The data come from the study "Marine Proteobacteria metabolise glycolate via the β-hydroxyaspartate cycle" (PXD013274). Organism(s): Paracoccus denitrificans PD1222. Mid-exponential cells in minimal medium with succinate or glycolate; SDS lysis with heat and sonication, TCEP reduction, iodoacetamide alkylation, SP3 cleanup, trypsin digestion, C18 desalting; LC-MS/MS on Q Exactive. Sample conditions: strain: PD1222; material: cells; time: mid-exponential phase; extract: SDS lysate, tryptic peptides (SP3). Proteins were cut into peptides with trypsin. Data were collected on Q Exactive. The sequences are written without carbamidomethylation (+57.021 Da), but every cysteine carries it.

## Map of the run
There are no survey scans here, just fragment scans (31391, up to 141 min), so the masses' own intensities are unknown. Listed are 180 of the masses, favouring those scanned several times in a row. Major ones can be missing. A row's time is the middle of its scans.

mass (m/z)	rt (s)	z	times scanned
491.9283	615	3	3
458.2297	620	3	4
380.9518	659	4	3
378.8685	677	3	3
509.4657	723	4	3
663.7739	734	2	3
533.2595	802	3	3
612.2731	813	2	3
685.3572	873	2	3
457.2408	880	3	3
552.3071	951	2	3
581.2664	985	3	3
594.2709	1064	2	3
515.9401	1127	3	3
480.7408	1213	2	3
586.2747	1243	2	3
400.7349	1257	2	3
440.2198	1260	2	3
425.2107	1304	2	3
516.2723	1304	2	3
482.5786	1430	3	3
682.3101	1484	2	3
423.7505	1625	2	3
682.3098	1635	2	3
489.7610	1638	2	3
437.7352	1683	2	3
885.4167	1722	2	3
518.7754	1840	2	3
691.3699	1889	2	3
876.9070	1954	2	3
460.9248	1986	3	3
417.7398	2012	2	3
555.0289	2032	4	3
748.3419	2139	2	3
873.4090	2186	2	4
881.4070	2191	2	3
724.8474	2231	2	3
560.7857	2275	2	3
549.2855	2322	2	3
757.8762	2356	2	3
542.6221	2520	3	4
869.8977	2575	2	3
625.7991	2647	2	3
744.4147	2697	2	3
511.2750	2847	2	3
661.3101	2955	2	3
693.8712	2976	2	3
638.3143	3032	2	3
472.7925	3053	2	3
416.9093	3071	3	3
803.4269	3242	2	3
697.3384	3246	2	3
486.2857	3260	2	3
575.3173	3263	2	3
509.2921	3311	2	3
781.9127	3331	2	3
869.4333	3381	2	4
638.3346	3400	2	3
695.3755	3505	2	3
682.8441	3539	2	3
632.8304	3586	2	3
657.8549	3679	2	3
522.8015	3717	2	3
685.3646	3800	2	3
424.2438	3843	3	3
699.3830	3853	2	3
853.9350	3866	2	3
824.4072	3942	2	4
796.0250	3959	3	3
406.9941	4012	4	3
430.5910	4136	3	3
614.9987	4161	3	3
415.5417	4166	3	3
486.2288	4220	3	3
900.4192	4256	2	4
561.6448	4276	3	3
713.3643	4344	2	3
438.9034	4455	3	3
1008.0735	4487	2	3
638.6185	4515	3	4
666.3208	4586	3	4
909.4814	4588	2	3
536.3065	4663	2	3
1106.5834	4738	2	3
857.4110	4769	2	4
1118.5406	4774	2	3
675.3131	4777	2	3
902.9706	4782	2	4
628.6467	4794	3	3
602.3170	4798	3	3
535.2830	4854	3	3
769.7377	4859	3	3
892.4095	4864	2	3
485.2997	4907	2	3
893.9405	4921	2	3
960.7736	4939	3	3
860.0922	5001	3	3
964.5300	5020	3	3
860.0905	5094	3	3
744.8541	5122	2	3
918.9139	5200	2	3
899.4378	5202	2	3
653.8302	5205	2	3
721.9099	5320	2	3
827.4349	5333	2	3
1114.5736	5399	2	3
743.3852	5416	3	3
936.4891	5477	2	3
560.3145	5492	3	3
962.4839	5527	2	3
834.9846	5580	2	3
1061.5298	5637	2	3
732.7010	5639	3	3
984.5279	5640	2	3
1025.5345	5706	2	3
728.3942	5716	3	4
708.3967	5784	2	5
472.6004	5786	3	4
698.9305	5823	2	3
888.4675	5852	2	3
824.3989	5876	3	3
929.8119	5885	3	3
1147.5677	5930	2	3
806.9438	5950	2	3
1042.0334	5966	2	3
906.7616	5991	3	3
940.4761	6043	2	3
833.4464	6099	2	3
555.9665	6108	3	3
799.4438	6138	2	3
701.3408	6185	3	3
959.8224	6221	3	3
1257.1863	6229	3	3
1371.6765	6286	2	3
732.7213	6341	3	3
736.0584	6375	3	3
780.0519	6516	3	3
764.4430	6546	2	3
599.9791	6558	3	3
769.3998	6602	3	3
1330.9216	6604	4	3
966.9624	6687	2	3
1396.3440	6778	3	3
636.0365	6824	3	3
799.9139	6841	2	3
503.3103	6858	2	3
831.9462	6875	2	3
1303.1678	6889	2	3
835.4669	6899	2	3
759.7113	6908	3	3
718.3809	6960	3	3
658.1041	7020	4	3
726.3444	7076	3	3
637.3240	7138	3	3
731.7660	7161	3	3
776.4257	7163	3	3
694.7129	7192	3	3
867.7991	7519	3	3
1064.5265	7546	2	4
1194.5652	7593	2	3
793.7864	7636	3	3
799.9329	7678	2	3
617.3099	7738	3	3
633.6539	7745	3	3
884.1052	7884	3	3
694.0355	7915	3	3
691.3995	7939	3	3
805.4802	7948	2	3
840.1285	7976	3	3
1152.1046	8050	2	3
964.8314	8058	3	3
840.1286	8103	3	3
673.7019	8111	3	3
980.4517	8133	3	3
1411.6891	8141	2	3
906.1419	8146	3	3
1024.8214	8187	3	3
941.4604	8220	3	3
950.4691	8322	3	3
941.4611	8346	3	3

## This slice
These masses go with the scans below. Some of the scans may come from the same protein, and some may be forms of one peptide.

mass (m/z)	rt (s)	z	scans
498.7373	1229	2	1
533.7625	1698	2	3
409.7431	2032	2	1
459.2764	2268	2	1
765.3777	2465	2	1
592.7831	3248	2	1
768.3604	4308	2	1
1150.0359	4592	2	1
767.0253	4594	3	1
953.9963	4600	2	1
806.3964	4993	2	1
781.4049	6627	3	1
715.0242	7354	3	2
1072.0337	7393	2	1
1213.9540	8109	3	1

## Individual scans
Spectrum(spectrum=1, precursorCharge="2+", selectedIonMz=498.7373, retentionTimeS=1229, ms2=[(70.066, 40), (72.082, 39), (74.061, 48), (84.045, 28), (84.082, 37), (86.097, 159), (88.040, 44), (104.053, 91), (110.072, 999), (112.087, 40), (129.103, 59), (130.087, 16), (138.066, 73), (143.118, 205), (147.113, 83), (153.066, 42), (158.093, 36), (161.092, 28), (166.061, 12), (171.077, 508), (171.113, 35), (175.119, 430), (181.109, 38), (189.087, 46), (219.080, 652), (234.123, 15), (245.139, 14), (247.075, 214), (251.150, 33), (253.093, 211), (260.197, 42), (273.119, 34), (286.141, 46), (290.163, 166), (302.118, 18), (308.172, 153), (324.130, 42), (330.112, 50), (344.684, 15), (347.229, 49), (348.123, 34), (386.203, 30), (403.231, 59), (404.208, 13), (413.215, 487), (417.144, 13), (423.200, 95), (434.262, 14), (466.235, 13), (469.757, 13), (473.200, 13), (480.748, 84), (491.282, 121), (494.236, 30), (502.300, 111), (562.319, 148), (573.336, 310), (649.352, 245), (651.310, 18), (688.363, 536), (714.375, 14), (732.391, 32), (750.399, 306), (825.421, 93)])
Peak identities: 74.061 is imm T, 84.082 is imm K-NH3, 86.097 is imm L/I, 88.040 is a1, 104.053 is imm M, 129.103 is y1-H2O, 130.087 is y1-NH3, 147.113 is y1, 219.080 is a2, 247.075 is b2, 260.197 is y2, 330.112 is b3-H2O, 347.229 is y3, 348.123 is b3, 417.144 is b4-H2O, 434.262 is y4, 491.282 is y5, 562.319 is y6, 649.352 is y7, 732.391 is y8-H2O, 750.399 is y8
Best candidate: DMTSAGSSLK (confidence 99%)
Looks chimeric with: GLHDAVIDR (2+), giving 171.113 is b2, 175.119 is y1, 308.172 is b3, 403.231 is y3, 423.200 is b4, 494.236 is b5, 502.300 is y4, 573.336 is y5, 688.363 is y6, 825.421 is y7

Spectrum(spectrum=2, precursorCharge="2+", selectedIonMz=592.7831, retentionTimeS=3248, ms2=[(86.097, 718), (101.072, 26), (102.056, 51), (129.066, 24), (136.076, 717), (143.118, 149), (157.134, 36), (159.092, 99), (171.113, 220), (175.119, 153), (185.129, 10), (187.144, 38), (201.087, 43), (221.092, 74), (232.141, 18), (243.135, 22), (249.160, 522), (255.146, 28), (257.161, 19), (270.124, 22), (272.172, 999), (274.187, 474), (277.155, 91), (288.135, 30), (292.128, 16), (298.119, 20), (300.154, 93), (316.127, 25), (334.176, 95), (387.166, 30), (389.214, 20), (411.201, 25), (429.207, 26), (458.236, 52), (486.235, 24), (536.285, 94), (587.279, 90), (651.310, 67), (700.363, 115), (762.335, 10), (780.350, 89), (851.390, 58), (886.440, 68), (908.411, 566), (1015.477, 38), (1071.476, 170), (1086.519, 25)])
Peak identities: 86.097 is imm L/I, 101.072 is internal-GA-CO, 102.056 is imm E, 129.066 is internal-GA, 136.076 is imm Y, 175.119 is y1, 201.087 is internal-AE, 221.092 is internal-YG, 249.160 is a2, 257.161 is y2-NH3, 274.187 is y2, 277.155 is b2, 292.128 is internal-YGA, 334.176 is b3, 389.214 is y3, 536.285 is y4, 651.310 is y5, 762.335 is y6-H2O, 780.350 is y6, 851.390 is y7, 908.411 is y8, 1071.476 is y9
Best candidate: IYGAEDFDVR (confidence 99%)

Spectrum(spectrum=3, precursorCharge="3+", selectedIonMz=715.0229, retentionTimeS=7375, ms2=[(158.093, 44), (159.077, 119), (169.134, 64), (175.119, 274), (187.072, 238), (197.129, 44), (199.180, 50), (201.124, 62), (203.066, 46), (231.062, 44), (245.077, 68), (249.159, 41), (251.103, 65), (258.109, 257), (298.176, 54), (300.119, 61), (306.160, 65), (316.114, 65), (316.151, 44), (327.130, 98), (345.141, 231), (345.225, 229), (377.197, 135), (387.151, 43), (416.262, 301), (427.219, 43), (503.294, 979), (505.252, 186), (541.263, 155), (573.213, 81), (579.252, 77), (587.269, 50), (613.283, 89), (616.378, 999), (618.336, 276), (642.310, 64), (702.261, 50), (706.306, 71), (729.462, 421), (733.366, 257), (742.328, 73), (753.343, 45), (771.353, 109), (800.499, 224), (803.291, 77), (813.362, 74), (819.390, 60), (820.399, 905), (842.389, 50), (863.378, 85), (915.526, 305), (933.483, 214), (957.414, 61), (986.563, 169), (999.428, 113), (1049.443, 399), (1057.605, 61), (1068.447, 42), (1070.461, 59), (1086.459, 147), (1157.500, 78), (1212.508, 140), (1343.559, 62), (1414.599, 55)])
Peak identities: 158.093 is y1-NH3, 159.077 is a2, 169.134 is internal-PV-CO, 175.119 is y1, 187.072 is b2, 197.129 is internal-PV, 201.124 is internal-VT, 245.077 is internal-DE, 258.109 is b3, 298.176 is internal-PVT, 316.114 is internal-EAD, 327.130 is b4-H2O, 345.141 is b4, 345.225 is y3, 387.151 is internal-ADEA, 416.262 is y4, 427.219 is internal-PVTE, 503.294 is y5, 541.263 is b6, 613.283 is internal-PVTEAD, 616.378 is y6, 642.310 is b7, 729.462 is y7, 753.343 is b8-H2O, 771.353 is b8, 800.499 is y8, 842.389 is b9, 915.526 is y9, 957.414 is b10, 986.563 is y10, 1057.605 is y11, 1068.447 is b11-H2O, 1086.459 is b11, 1157.500 is b12, 1343.559 is b14, 1414.599 is b15
Best candidate: ADASPVTEADEAADALISAGLR (confidence 99%)
Looks chimeric with: DDLKDEFADYLSDLQAMR (3+), giving 231.062 is b2, 306.160 is y2, 377.197 is y3, 505.252 is y4, 587.269 is b5, 618.336 is y5, 733.366 is y6, 820.399 is y7, 863.378 is b7, 933.483 is y8, 1049.443 is b9, 1212.508 is b10

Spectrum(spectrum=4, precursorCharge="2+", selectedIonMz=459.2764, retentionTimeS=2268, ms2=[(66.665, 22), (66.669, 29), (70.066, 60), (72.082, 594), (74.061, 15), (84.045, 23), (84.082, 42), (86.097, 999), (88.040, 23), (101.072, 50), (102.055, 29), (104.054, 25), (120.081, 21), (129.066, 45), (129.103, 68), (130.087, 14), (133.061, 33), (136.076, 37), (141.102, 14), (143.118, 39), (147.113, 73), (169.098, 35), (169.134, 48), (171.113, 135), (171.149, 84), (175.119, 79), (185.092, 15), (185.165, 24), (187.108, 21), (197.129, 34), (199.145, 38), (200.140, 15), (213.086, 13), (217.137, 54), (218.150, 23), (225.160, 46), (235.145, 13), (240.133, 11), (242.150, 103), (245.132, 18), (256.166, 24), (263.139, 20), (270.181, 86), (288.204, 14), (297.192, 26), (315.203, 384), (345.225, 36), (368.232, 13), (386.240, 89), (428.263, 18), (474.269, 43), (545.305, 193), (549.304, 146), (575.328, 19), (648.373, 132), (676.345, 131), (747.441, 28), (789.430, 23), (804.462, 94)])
Peak identities: 70.066 is imm P, 72.082 is imm V, 84.082 is imm K-NH3, 86.097 is imm L/I, 129.103 is y1-H2O, 130.087 is y1-NH3, 136.076 is imm Y, 141.102 is internal-AP-CO, 143.118 is a2, 147.113 is y1, 169.098 is internal-AP, 171.113 is b2, 171.149 is internal-VV-CO, 199.145 is internal-VV, 200.140 is y2-H2O, 218.150 is y2, 235.145 is internal-VY-CO, 240.133 is internal-APA, 256.166 is internal-GVV, 263.139 is internal-VY, 270.181 is b3, 297.192 is y3-H2O, 315.203 is y3, 368.232 is y4-H2O, 386.240 is y4, 549.304 is y5, 648.373 is y6, 747.441 is y7, 804.462 is y8
Best candidate: LGVVYAPAK (confidence 99%)
Looks chimeric with: GALMAEVAR (2+), giving 129.066 is b2, 175.119 is y1, 242.150 is b3, 345.225 is y3, 474.269 is y4, 545.305 is y5, 676.345 is y6, 789.430 is y7

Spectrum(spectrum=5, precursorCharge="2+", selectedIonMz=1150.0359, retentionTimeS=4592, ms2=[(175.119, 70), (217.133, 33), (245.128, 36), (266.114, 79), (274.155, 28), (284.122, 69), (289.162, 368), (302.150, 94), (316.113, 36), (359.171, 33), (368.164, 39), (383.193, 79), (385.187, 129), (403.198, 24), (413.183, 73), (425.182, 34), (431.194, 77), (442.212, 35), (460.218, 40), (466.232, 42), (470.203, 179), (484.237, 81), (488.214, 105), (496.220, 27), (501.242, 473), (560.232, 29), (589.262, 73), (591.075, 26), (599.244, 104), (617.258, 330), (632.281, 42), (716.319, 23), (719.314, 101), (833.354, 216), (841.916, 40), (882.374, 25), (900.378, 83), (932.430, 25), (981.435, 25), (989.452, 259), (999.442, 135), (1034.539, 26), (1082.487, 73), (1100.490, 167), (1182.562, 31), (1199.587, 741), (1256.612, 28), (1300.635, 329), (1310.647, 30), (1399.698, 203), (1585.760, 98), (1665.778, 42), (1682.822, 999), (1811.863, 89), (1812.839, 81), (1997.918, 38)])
Peak identities: 175.119 is y1, 217.133 is internal-PF-CO, 245.128 is internal-PF, 266.114 is internal-EPG-H2O, 274.155 is a3, 284.122 is internal-EPG, 289.162 is y2, 302.150 is b3, 316.113 is internal-GEE, 359.171 is b4, 383.193 is internal-PGEV, 431.194 is internal-PFGE, 460.218 is a5, 470.203 is b5-H2O, 488.214 is b5, 501.242 is y4, 560.232 is internal-PFGEE, 589.262 is a6, 599.244 is b6-H2O, 617.258 is b6, 632.281 is y5, 719.314 is y6, 833.354 is y7, 841.916 is y16++, 882.374 is b9-H2O, 900.378 is b9, 932.430 is y8, 981.435 is b10-H2O, 989.452 is y9, 999.442 is b10, 1082.487 is b11-H2O, 1100.490 is b11, 1182.562 is y11-NH3, 1199.587 is y11, 1300.635 is y12, 1399.698 is y13, 1585.760 is y15, 1665.778 is y16-NH3, 1682.822 is y16, 1811.863 is y17, 1997.918 is y19
Best candidate: GPFGEEPGEVTPIGVNSMPDNR (confidence 99%)

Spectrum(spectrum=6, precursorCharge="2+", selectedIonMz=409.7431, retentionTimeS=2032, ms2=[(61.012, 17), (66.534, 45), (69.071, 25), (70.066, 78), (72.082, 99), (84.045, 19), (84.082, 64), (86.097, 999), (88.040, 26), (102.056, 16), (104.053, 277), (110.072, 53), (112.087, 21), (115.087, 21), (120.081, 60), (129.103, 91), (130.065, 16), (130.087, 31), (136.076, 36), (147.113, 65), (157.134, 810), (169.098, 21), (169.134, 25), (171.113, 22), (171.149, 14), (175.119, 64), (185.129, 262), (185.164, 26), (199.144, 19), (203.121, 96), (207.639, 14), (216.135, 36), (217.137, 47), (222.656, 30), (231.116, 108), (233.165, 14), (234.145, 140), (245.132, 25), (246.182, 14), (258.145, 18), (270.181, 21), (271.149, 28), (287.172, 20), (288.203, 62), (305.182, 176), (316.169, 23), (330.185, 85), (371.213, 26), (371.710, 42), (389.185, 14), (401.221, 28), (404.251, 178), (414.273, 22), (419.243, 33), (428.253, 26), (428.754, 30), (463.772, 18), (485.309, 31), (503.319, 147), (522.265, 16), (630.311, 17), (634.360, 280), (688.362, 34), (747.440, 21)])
Peak identities: 72.082 is imm V, 84.082 is imm K-NH3, 86.097 is imm L/I, 104.053 is imm M, 129.103 is y1-H2O, 130.087 is y1-NH3, 147.113 is y1, 157.134 is a2, 171.113 is internal-VA, 171.149 is internal-VV-CO, 185.129 is b2, 199.144 is internal-VV, 203.121 is internal-MV-CO, 216.135 is y2-H2O, 217.137 is internal-LM-CO, 231.116 is internal-MV, 234.145 is y2, 245.132 is internal-LM, 258.145 is internal-VAS, 270.181 is internal-VVA, 287.172 is y3-H2O, 305.182 is y3, 316.169 is b3, 330.185 is internal-MVV, 401.221 is internal-MVVA, 404.251 is y4, 485.309 is y5-H2O, 503.319 is y5, 634.360 is y6, 747.440 is y7
Best candidate: ALMVVASK (confidence 99%)

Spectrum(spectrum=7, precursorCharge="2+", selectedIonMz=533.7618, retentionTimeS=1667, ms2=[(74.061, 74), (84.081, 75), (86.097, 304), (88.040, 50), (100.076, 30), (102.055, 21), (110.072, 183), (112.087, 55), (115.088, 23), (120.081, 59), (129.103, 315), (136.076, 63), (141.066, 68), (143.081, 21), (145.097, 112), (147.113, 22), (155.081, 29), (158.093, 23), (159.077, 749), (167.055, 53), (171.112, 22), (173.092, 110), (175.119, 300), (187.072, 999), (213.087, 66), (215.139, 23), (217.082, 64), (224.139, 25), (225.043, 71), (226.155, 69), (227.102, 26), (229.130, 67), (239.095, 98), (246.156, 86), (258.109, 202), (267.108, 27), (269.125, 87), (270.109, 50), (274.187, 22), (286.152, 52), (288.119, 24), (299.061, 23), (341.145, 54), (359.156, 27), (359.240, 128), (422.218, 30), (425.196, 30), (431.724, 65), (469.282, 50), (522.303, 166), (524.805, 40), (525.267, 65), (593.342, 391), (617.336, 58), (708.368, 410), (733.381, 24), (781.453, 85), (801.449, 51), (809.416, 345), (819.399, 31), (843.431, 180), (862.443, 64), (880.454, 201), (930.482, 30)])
Peak identities: 74.061 is imm T, 86.097 is imm L/I, 88.040 is a1, 112.087 is imm R-NH3, 115.088 is internal-AA-CO, 136.076 is imm Y, 143.081 is internal-AA, 145.097 is internal-AT-CO, 155.081 is internal-AT-H2O, 158.093 is y1-NH3, 159.077 is a2, 173.092 is internal-AT, 175.119 is y1, 187.072 is b2, 217.082 is internal-TD, 229.130 is y2-NH3, 246.156 is y2, 258.109 is b3, 270.109 is internal-ATD-H2O, 288.119 is internal-ATD, 341.145 is b4-H2O, 359.156 is b4, 359.240 is y3, 431.724 is y8-H2O++, 522.303 is y4, 593.342 is y5, 708.368 is y6, 809.416 is y7, 862.443 is y8-H2O, 880.454 is y8
Best candidate: DAATDAYIAR (confidence 99%)

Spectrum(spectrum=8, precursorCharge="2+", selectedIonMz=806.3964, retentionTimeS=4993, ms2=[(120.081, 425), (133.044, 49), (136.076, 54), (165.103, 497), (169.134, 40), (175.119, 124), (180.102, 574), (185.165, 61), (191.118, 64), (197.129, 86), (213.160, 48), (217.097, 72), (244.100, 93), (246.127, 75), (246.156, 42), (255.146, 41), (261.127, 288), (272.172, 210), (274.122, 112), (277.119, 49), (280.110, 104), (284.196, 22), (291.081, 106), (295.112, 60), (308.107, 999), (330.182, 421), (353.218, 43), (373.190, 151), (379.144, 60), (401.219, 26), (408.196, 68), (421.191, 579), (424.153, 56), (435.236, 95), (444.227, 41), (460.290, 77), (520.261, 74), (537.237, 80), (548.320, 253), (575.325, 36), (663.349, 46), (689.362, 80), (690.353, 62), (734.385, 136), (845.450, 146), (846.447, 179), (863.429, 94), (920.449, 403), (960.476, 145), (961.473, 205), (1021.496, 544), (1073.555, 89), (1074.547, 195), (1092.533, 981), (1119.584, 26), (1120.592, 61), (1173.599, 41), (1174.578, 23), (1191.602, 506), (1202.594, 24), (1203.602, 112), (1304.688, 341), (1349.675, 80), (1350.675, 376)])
Peak identities: 120.081 is imm F, 133.044 is imm C(cam), 136.076 is imm Y, 175.119 is y1, 185.165 is internal-LV-CO, 213.160 is internal-LV, 246.127 is internal-CL-CO, 255.146 is y2-NH3, 272.172 is y2, 274.122 is internal-CL, 280.110 is a2, 284.196 is internal-LVA, 308.107 is b2, 373.190 is internal-CLV, 421.191 is b3, 435.236 is y3, 444.227 is internal-CLVA, 520.261 is b4, 548.320 is y4, 663.349 is y5, 734.385 is y6, 863.429 is y7, 920.449 is y8, 1021.496 is y9, 1092.533 is y10, 1173.599 is y11-H2O, 1174.578 is y11-NH3, 1191.602 is y11, 1304.688 is y12
Best candidate: FCLVATGEADLYPR (confidence 99%)

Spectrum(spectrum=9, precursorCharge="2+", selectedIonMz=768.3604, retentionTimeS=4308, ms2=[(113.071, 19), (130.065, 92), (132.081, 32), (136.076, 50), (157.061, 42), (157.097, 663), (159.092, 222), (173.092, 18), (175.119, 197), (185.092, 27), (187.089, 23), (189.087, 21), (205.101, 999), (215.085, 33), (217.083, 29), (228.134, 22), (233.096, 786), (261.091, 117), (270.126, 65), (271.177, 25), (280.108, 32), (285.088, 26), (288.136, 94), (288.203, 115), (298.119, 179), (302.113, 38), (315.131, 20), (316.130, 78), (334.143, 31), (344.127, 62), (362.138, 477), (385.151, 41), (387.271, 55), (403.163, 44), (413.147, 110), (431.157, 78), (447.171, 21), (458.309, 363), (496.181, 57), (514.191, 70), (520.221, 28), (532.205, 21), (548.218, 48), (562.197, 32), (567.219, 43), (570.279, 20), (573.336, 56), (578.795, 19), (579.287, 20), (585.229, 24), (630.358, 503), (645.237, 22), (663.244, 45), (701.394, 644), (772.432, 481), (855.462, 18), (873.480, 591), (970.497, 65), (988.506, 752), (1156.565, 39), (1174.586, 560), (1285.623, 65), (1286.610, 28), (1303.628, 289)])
Peak identities: 159.092 is imm W, 173.092 is internal-TA, 175.119 is y1, 189.087 is internal-DT-CO, 205.101 is a2, 215.085 is b2-H2O, 217.083 is internal-DT, 233.096 is b2, 261.091 is internal-ME, 271.177 is y2-NH3, 288.136 is internal-EW-CO, 288.203 is y2, 298.119 is internal-EW-H2O, 302.113 is internal-WD, 315.131 is internal-AAGD, 316.130 is internal-EW, 334.143 is a3, 344.127 is b3-H2O, 362.138 is b3, 385.151 is internal-WDT-H2O, 387.271 is y3, 403.163 is internal-WDT, 413.147 is internal-EWD-H2O, 431.157 is internal-EWD, 447.171 is internal-MEW, 458.309 is y4, 520.221 is a4, 532.205 is internal-EWDT, 548.218 is b4, 562.197 is internal-MEWD, 573.336 is y5, 578.795 is y11-H2O++, 579.287 is y11-NH3++, 630.358 is y6, 645.237 is b5-H2O, 663.244 is b5, 701.394 is y7, 772.432 is y8, 855.462 is y9-H2O, 873.480 is y9, 970.497 is y10-H2O, 988.506 is y10, 1156.565 is y11-H2O, 1174.586 is y11, 1285.623 is y12-H2O, 1286.610 is y12-NH3, 1303.628 is y12
Best candidate: TMEWDTAAGDAVLR (confidence 99%)

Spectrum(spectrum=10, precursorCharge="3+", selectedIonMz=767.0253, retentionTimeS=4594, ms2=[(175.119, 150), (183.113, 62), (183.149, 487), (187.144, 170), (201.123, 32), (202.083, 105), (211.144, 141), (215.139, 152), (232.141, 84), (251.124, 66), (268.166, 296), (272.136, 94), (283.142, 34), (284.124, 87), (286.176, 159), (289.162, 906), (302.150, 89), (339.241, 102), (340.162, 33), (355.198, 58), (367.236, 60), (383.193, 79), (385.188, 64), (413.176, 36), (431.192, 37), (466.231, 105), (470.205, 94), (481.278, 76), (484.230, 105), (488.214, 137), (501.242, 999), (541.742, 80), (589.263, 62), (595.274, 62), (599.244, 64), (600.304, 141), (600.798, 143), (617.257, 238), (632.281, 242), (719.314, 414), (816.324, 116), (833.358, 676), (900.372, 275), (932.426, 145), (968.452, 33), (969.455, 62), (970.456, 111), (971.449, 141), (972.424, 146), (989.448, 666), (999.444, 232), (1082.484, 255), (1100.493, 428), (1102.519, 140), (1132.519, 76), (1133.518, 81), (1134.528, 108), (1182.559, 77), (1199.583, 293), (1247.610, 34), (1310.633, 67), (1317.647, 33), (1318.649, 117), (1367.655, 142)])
Same neutral mass as scan 5, in a different charge state and at about the same time. Recurring here: that scan's y2, y4, y5, y6, y7, y8, y9 and y11.
Peak identities: 175.119 is y1, 183.113 is internal-VT-H2O, 183.149 is internal-PI-CO, 201.123 is internal-VT, 202.083 is internal-NS, 211.144 is internal-PI, 251.124 is y4++, 268.166 is internal-PIG, 272.136 is y2-NH3, 284.124 is internal-EPG, 289.162 is y2, 302.150 is b3, 367.236 is internal-PIGV, 383.193 is internal-PGEV, 431.192 is internal-PFGE, 470.205 is b5-H2O, 481.278 is internal-PIGVN, 488.214 is b5, 501.242 is y4, 589.263 is a6, 599.244 is b6-H2O, 617.257 is b6, 632.281 is y5, 719.314 is y6, 816.324 is y7-NH3, 833.358 is y7, 900.372 is b9, 932.426 is y8, 971.449 is a10, 972.424 is y9-NH3, 989.448 is y9, 999.444 is b10, 1082.484 is b11-H2O, 1100.493 is b11, 1182.559 is y11-NH3, 1199.583 is y11, 1310.633 is b13, 1367.655 is b14
Best candidate: GPFGEEPGEVTPIGVNSMPDNR (confidence 99%)

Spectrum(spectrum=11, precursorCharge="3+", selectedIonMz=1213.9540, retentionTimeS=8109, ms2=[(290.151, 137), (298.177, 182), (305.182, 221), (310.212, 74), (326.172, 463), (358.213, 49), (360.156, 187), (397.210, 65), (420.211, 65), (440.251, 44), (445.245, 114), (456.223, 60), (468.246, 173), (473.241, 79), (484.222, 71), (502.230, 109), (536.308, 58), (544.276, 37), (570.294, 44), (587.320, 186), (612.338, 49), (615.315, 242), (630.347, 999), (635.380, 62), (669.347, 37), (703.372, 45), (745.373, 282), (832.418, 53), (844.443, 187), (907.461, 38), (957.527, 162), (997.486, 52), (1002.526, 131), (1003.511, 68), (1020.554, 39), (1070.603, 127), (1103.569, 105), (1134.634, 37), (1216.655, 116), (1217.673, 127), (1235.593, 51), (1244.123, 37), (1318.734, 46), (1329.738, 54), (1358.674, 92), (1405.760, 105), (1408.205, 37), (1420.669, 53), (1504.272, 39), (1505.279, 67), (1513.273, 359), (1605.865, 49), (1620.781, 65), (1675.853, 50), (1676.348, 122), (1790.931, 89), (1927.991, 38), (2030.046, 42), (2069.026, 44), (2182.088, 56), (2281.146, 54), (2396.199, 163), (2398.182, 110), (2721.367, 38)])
Peak identities: 290.151 is b3, 305.182 is y3, 310.212 is internal-PLV, 326.172 is internal-PDI, 360.156 is internal-FPD, 420.211 is y4, 473.241 is internal-FPDI, 484.222 is b5-H2O, 502.230 is b5, 536.308 is internal-PDIPL, 587.320 is a6, 612.338 is y6-H2O, 615.315 is b6, 630.347 is y6, 635.380 is internal-PDIPLV, 669.347 is internal-PLVTEE, 745.373 is y7, 844.443 is y8, 957.527 is y9, 1070.603 is y10, 1217.673 is y11, 1318.734 is y12, 1358.674 is y25++, 1405.760 is y13, 1408.205 is y26++, 1504.272 is y28-H2O++, 1513.273 is y28++, 1605.865 is y15, 1675.853 is y31++, 1676.348 is y31++ isotope
Best candidate: AAFPDIPLVTEEQAETHGQSLSTFLIVDPLDGTK (confidence 99%)
Looks chimeric with: GAEANHTLILIDGIEATGGADEYILTGLETANIER (3+), giving 703.372 is y6, 832.418 is y7, 907.461 is b9, 1002.526 is y9, 1020.554 is b10, 1103.569 is y10, 1216.655 is y11, 1329.738 is y12

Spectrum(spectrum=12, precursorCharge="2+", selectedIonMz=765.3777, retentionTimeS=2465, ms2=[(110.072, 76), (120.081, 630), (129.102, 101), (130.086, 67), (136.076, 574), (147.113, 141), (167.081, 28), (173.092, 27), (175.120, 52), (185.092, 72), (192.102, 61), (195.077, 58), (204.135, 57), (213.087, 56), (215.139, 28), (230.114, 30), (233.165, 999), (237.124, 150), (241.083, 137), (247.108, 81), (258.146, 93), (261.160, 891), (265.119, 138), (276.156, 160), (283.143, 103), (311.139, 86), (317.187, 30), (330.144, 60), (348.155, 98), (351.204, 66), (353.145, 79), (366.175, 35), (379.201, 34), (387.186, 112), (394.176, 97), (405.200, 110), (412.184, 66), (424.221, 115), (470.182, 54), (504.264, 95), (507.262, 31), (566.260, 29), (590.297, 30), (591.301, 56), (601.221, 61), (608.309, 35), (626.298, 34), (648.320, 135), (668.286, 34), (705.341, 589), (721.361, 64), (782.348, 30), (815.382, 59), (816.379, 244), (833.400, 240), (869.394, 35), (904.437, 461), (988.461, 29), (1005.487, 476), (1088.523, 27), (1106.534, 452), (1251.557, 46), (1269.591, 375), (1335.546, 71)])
Peak identities: 120.081 is imm F, 129.102 is y1-H2O, 130.086 is y1-NH3, 136.076 is imm Y, 147.113 is y1, 173.092 is internal-TA, 233.165 is a2, 237.124 is internal-YT-CO, 247.108 is internal-YT-H2O, 258.146 is y2-H2O, 261.160 is b2, 265.119 is internal-YT, 276.156 is y2, 283.143 is internal-FY-CO, 311.139 is internal-FY, 387.186 is y3-H2O, 394.176 is internal-FYT-H2O, 405.200 is y3, 412.184 is internal-FYT, 424.221 is b3, 504.264 is y4, 507.262 is b4-H2O, 591.301 is y5, 608.309 is b5-H2O, 626.298 is y12-H2O++, 648.320 is y6, 705.341 is y7, 815.382 is y8-H2O, 816.379 is y8-NH3, 833.400 is y8, 904.437 is y9, 988.461 is y10-NH3, 1005.487 is y10, 1088.523 is y11-H2O, 1106.534 is y11, 1269.591 is y12
Best candidate: LFYTTAQGGSVEEK (confidence 99%)

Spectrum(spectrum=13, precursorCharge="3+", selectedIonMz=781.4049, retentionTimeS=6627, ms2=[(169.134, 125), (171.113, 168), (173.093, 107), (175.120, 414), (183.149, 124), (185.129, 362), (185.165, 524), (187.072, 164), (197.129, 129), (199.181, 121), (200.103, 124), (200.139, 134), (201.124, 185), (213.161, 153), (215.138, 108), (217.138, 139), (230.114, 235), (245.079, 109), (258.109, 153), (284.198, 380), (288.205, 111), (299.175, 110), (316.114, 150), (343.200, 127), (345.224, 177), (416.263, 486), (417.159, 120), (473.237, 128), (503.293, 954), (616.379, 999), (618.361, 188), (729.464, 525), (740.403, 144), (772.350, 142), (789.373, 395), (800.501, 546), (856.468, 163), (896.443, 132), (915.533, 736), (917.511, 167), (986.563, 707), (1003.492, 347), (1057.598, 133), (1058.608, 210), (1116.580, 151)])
Compared with scan 3, the neutral mass is about 199.15 Da heavier. Shared peaks include that scan's y4, y5, y6, y7, y8, y9, y10 and y11. Shifted by that mass: scan 3's b6 to 740.403 (b8 here).
Peak identities: 169.134 is internal-PV-CO, 171.113 is internal-GL, 175.120 is y1, 185.129 is internal-AL, 187.072 is internal-AD, 197.129 is internal-PV, 200.139 is b2, 201.124 is internal-VT, 245.079 is internal-DE, 258.109 is internal-ADA, 288.205 is y2, 316.114 is internal-EAD, 345.224 is y3, 416.263 is y4, 503.293 is y5, 616.379 is y6, 729.464 is y7, 740.403 is b8, 800.501 is y8, 915.533 is y9, 986.563 is y10, 1057.598 is y11
Best candidate: AKADASPVTEADEAADALISAGLR (confidence 90%)

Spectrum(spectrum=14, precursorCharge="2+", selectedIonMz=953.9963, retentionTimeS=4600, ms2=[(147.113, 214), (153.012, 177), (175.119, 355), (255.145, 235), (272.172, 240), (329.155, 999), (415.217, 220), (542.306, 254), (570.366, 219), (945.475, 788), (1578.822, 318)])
Peak identities: 175.119 is y1, 255.145 is y2-NH3, 272.172 is y2, 329.155 is b3, 542.306 is y5, 945.475 is prec-NH3++, 1578.822 is y14
Best candidate: RGDFTVNIAYVENGVPR (confidence 90%)

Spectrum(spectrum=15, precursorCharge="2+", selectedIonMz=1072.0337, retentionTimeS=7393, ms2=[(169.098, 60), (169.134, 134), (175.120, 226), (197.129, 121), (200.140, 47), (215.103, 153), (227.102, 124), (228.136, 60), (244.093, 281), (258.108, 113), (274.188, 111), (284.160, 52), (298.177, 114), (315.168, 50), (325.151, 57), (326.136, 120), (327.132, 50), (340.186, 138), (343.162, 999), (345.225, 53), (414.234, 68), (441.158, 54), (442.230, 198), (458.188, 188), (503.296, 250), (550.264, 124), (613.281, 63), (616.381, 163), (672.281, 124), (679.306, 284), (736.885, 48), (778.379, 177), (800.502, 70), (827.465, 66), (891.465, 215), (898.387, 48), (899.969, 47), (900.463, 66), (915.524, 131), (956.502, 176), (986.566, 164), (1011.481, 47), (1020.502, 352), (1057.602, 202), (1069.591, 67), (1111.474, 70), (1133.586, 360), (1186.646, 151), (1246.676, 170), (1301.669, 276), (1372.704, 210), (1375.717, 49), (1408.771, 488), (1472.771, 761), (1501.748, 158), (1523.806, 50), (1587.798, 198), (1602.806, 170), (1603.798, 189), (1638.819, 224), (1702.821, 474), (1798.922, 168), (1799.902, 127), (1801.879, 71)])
The same neutral mass as scan 3, in a different charge state and at about the same time. The peaks in common include that scan's y1, y3, y5, y6, y8, y9, y10 and y11.
Peak identities: 175.120 is y1, 258.108 is b3, 284.160 is internal-SPV, 298.177 is internal-PVT, 327.132 is b4-H2O, 345.225 is y3, 503.296 is y5, 613.281 is internal-PVTEAD, 616.381 is y6, 800.502 is y8, 891.465 is y18-NH3++, 899.969 is y18++, 900.463 is y18++ isotope, 915.524 is y9, 986.566 is y10, 1057.602 is y11, 1186.646 is y12, 1301.669 is y13, 1372.704 is y14, 1501.748 is y15, 1602.806 is y16, 1603.798 is y16 isotope, 1798.922 is y18
Best candidate: ADASPVTEADEAADALISAGLR (confidence 99%)

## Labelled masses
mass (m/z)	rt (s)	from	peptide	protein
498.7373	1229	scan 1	DMTSAGSSLK	cysQ
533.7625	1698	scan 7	DAATDAYIAR	cysQ
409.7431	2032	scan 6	ALMVVASK	cysQ
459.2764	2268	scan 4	LGVVYAPAK	cysQ
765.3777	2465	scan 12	LFYTTAQGGSVEEK	cysQ
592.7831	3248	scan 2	IYGAEDFDVR	cysQ
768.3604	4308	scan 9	TMEWDTAAGDAVLR	cysQ
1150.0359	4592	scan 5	GPFGEEPGEVTPIGVNSMPDNR	cysQ
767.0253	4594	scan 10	GPFGEEPGEVTPIGVNSMPDNR	cysQ
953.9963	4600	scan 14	RGDFTVNIAYVENGVPR	cysQ
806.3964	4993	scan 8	FCLVATGEADLYPR	cysQ
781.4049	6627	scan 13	AKADASPVTEADEAADALISAGLR	cysQ
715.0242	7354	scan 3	ADASPVTEADEAADALISAGLR	cysQ
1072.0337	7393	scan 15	ADASPVTEADEAADALISAGLR	cysQ
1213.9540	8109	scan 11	AAFPDIPLVTEEQAETHGQSLSTFLIVDPLDGTK	cysQ

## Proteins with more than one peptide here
- Scans 1, 2, 3, 4, 5, 6, 7, 8, 9, 10, 11, 12, 13, 14 and 15: 13 peptides of 3'(2'),5'-bisphosphate nucleotidase CysQ (cysQ, A1B4E7). These scans cover residues 24-91, 97-122, 125-168, 172-181, 186-209 and 213-226 of its 265 residues.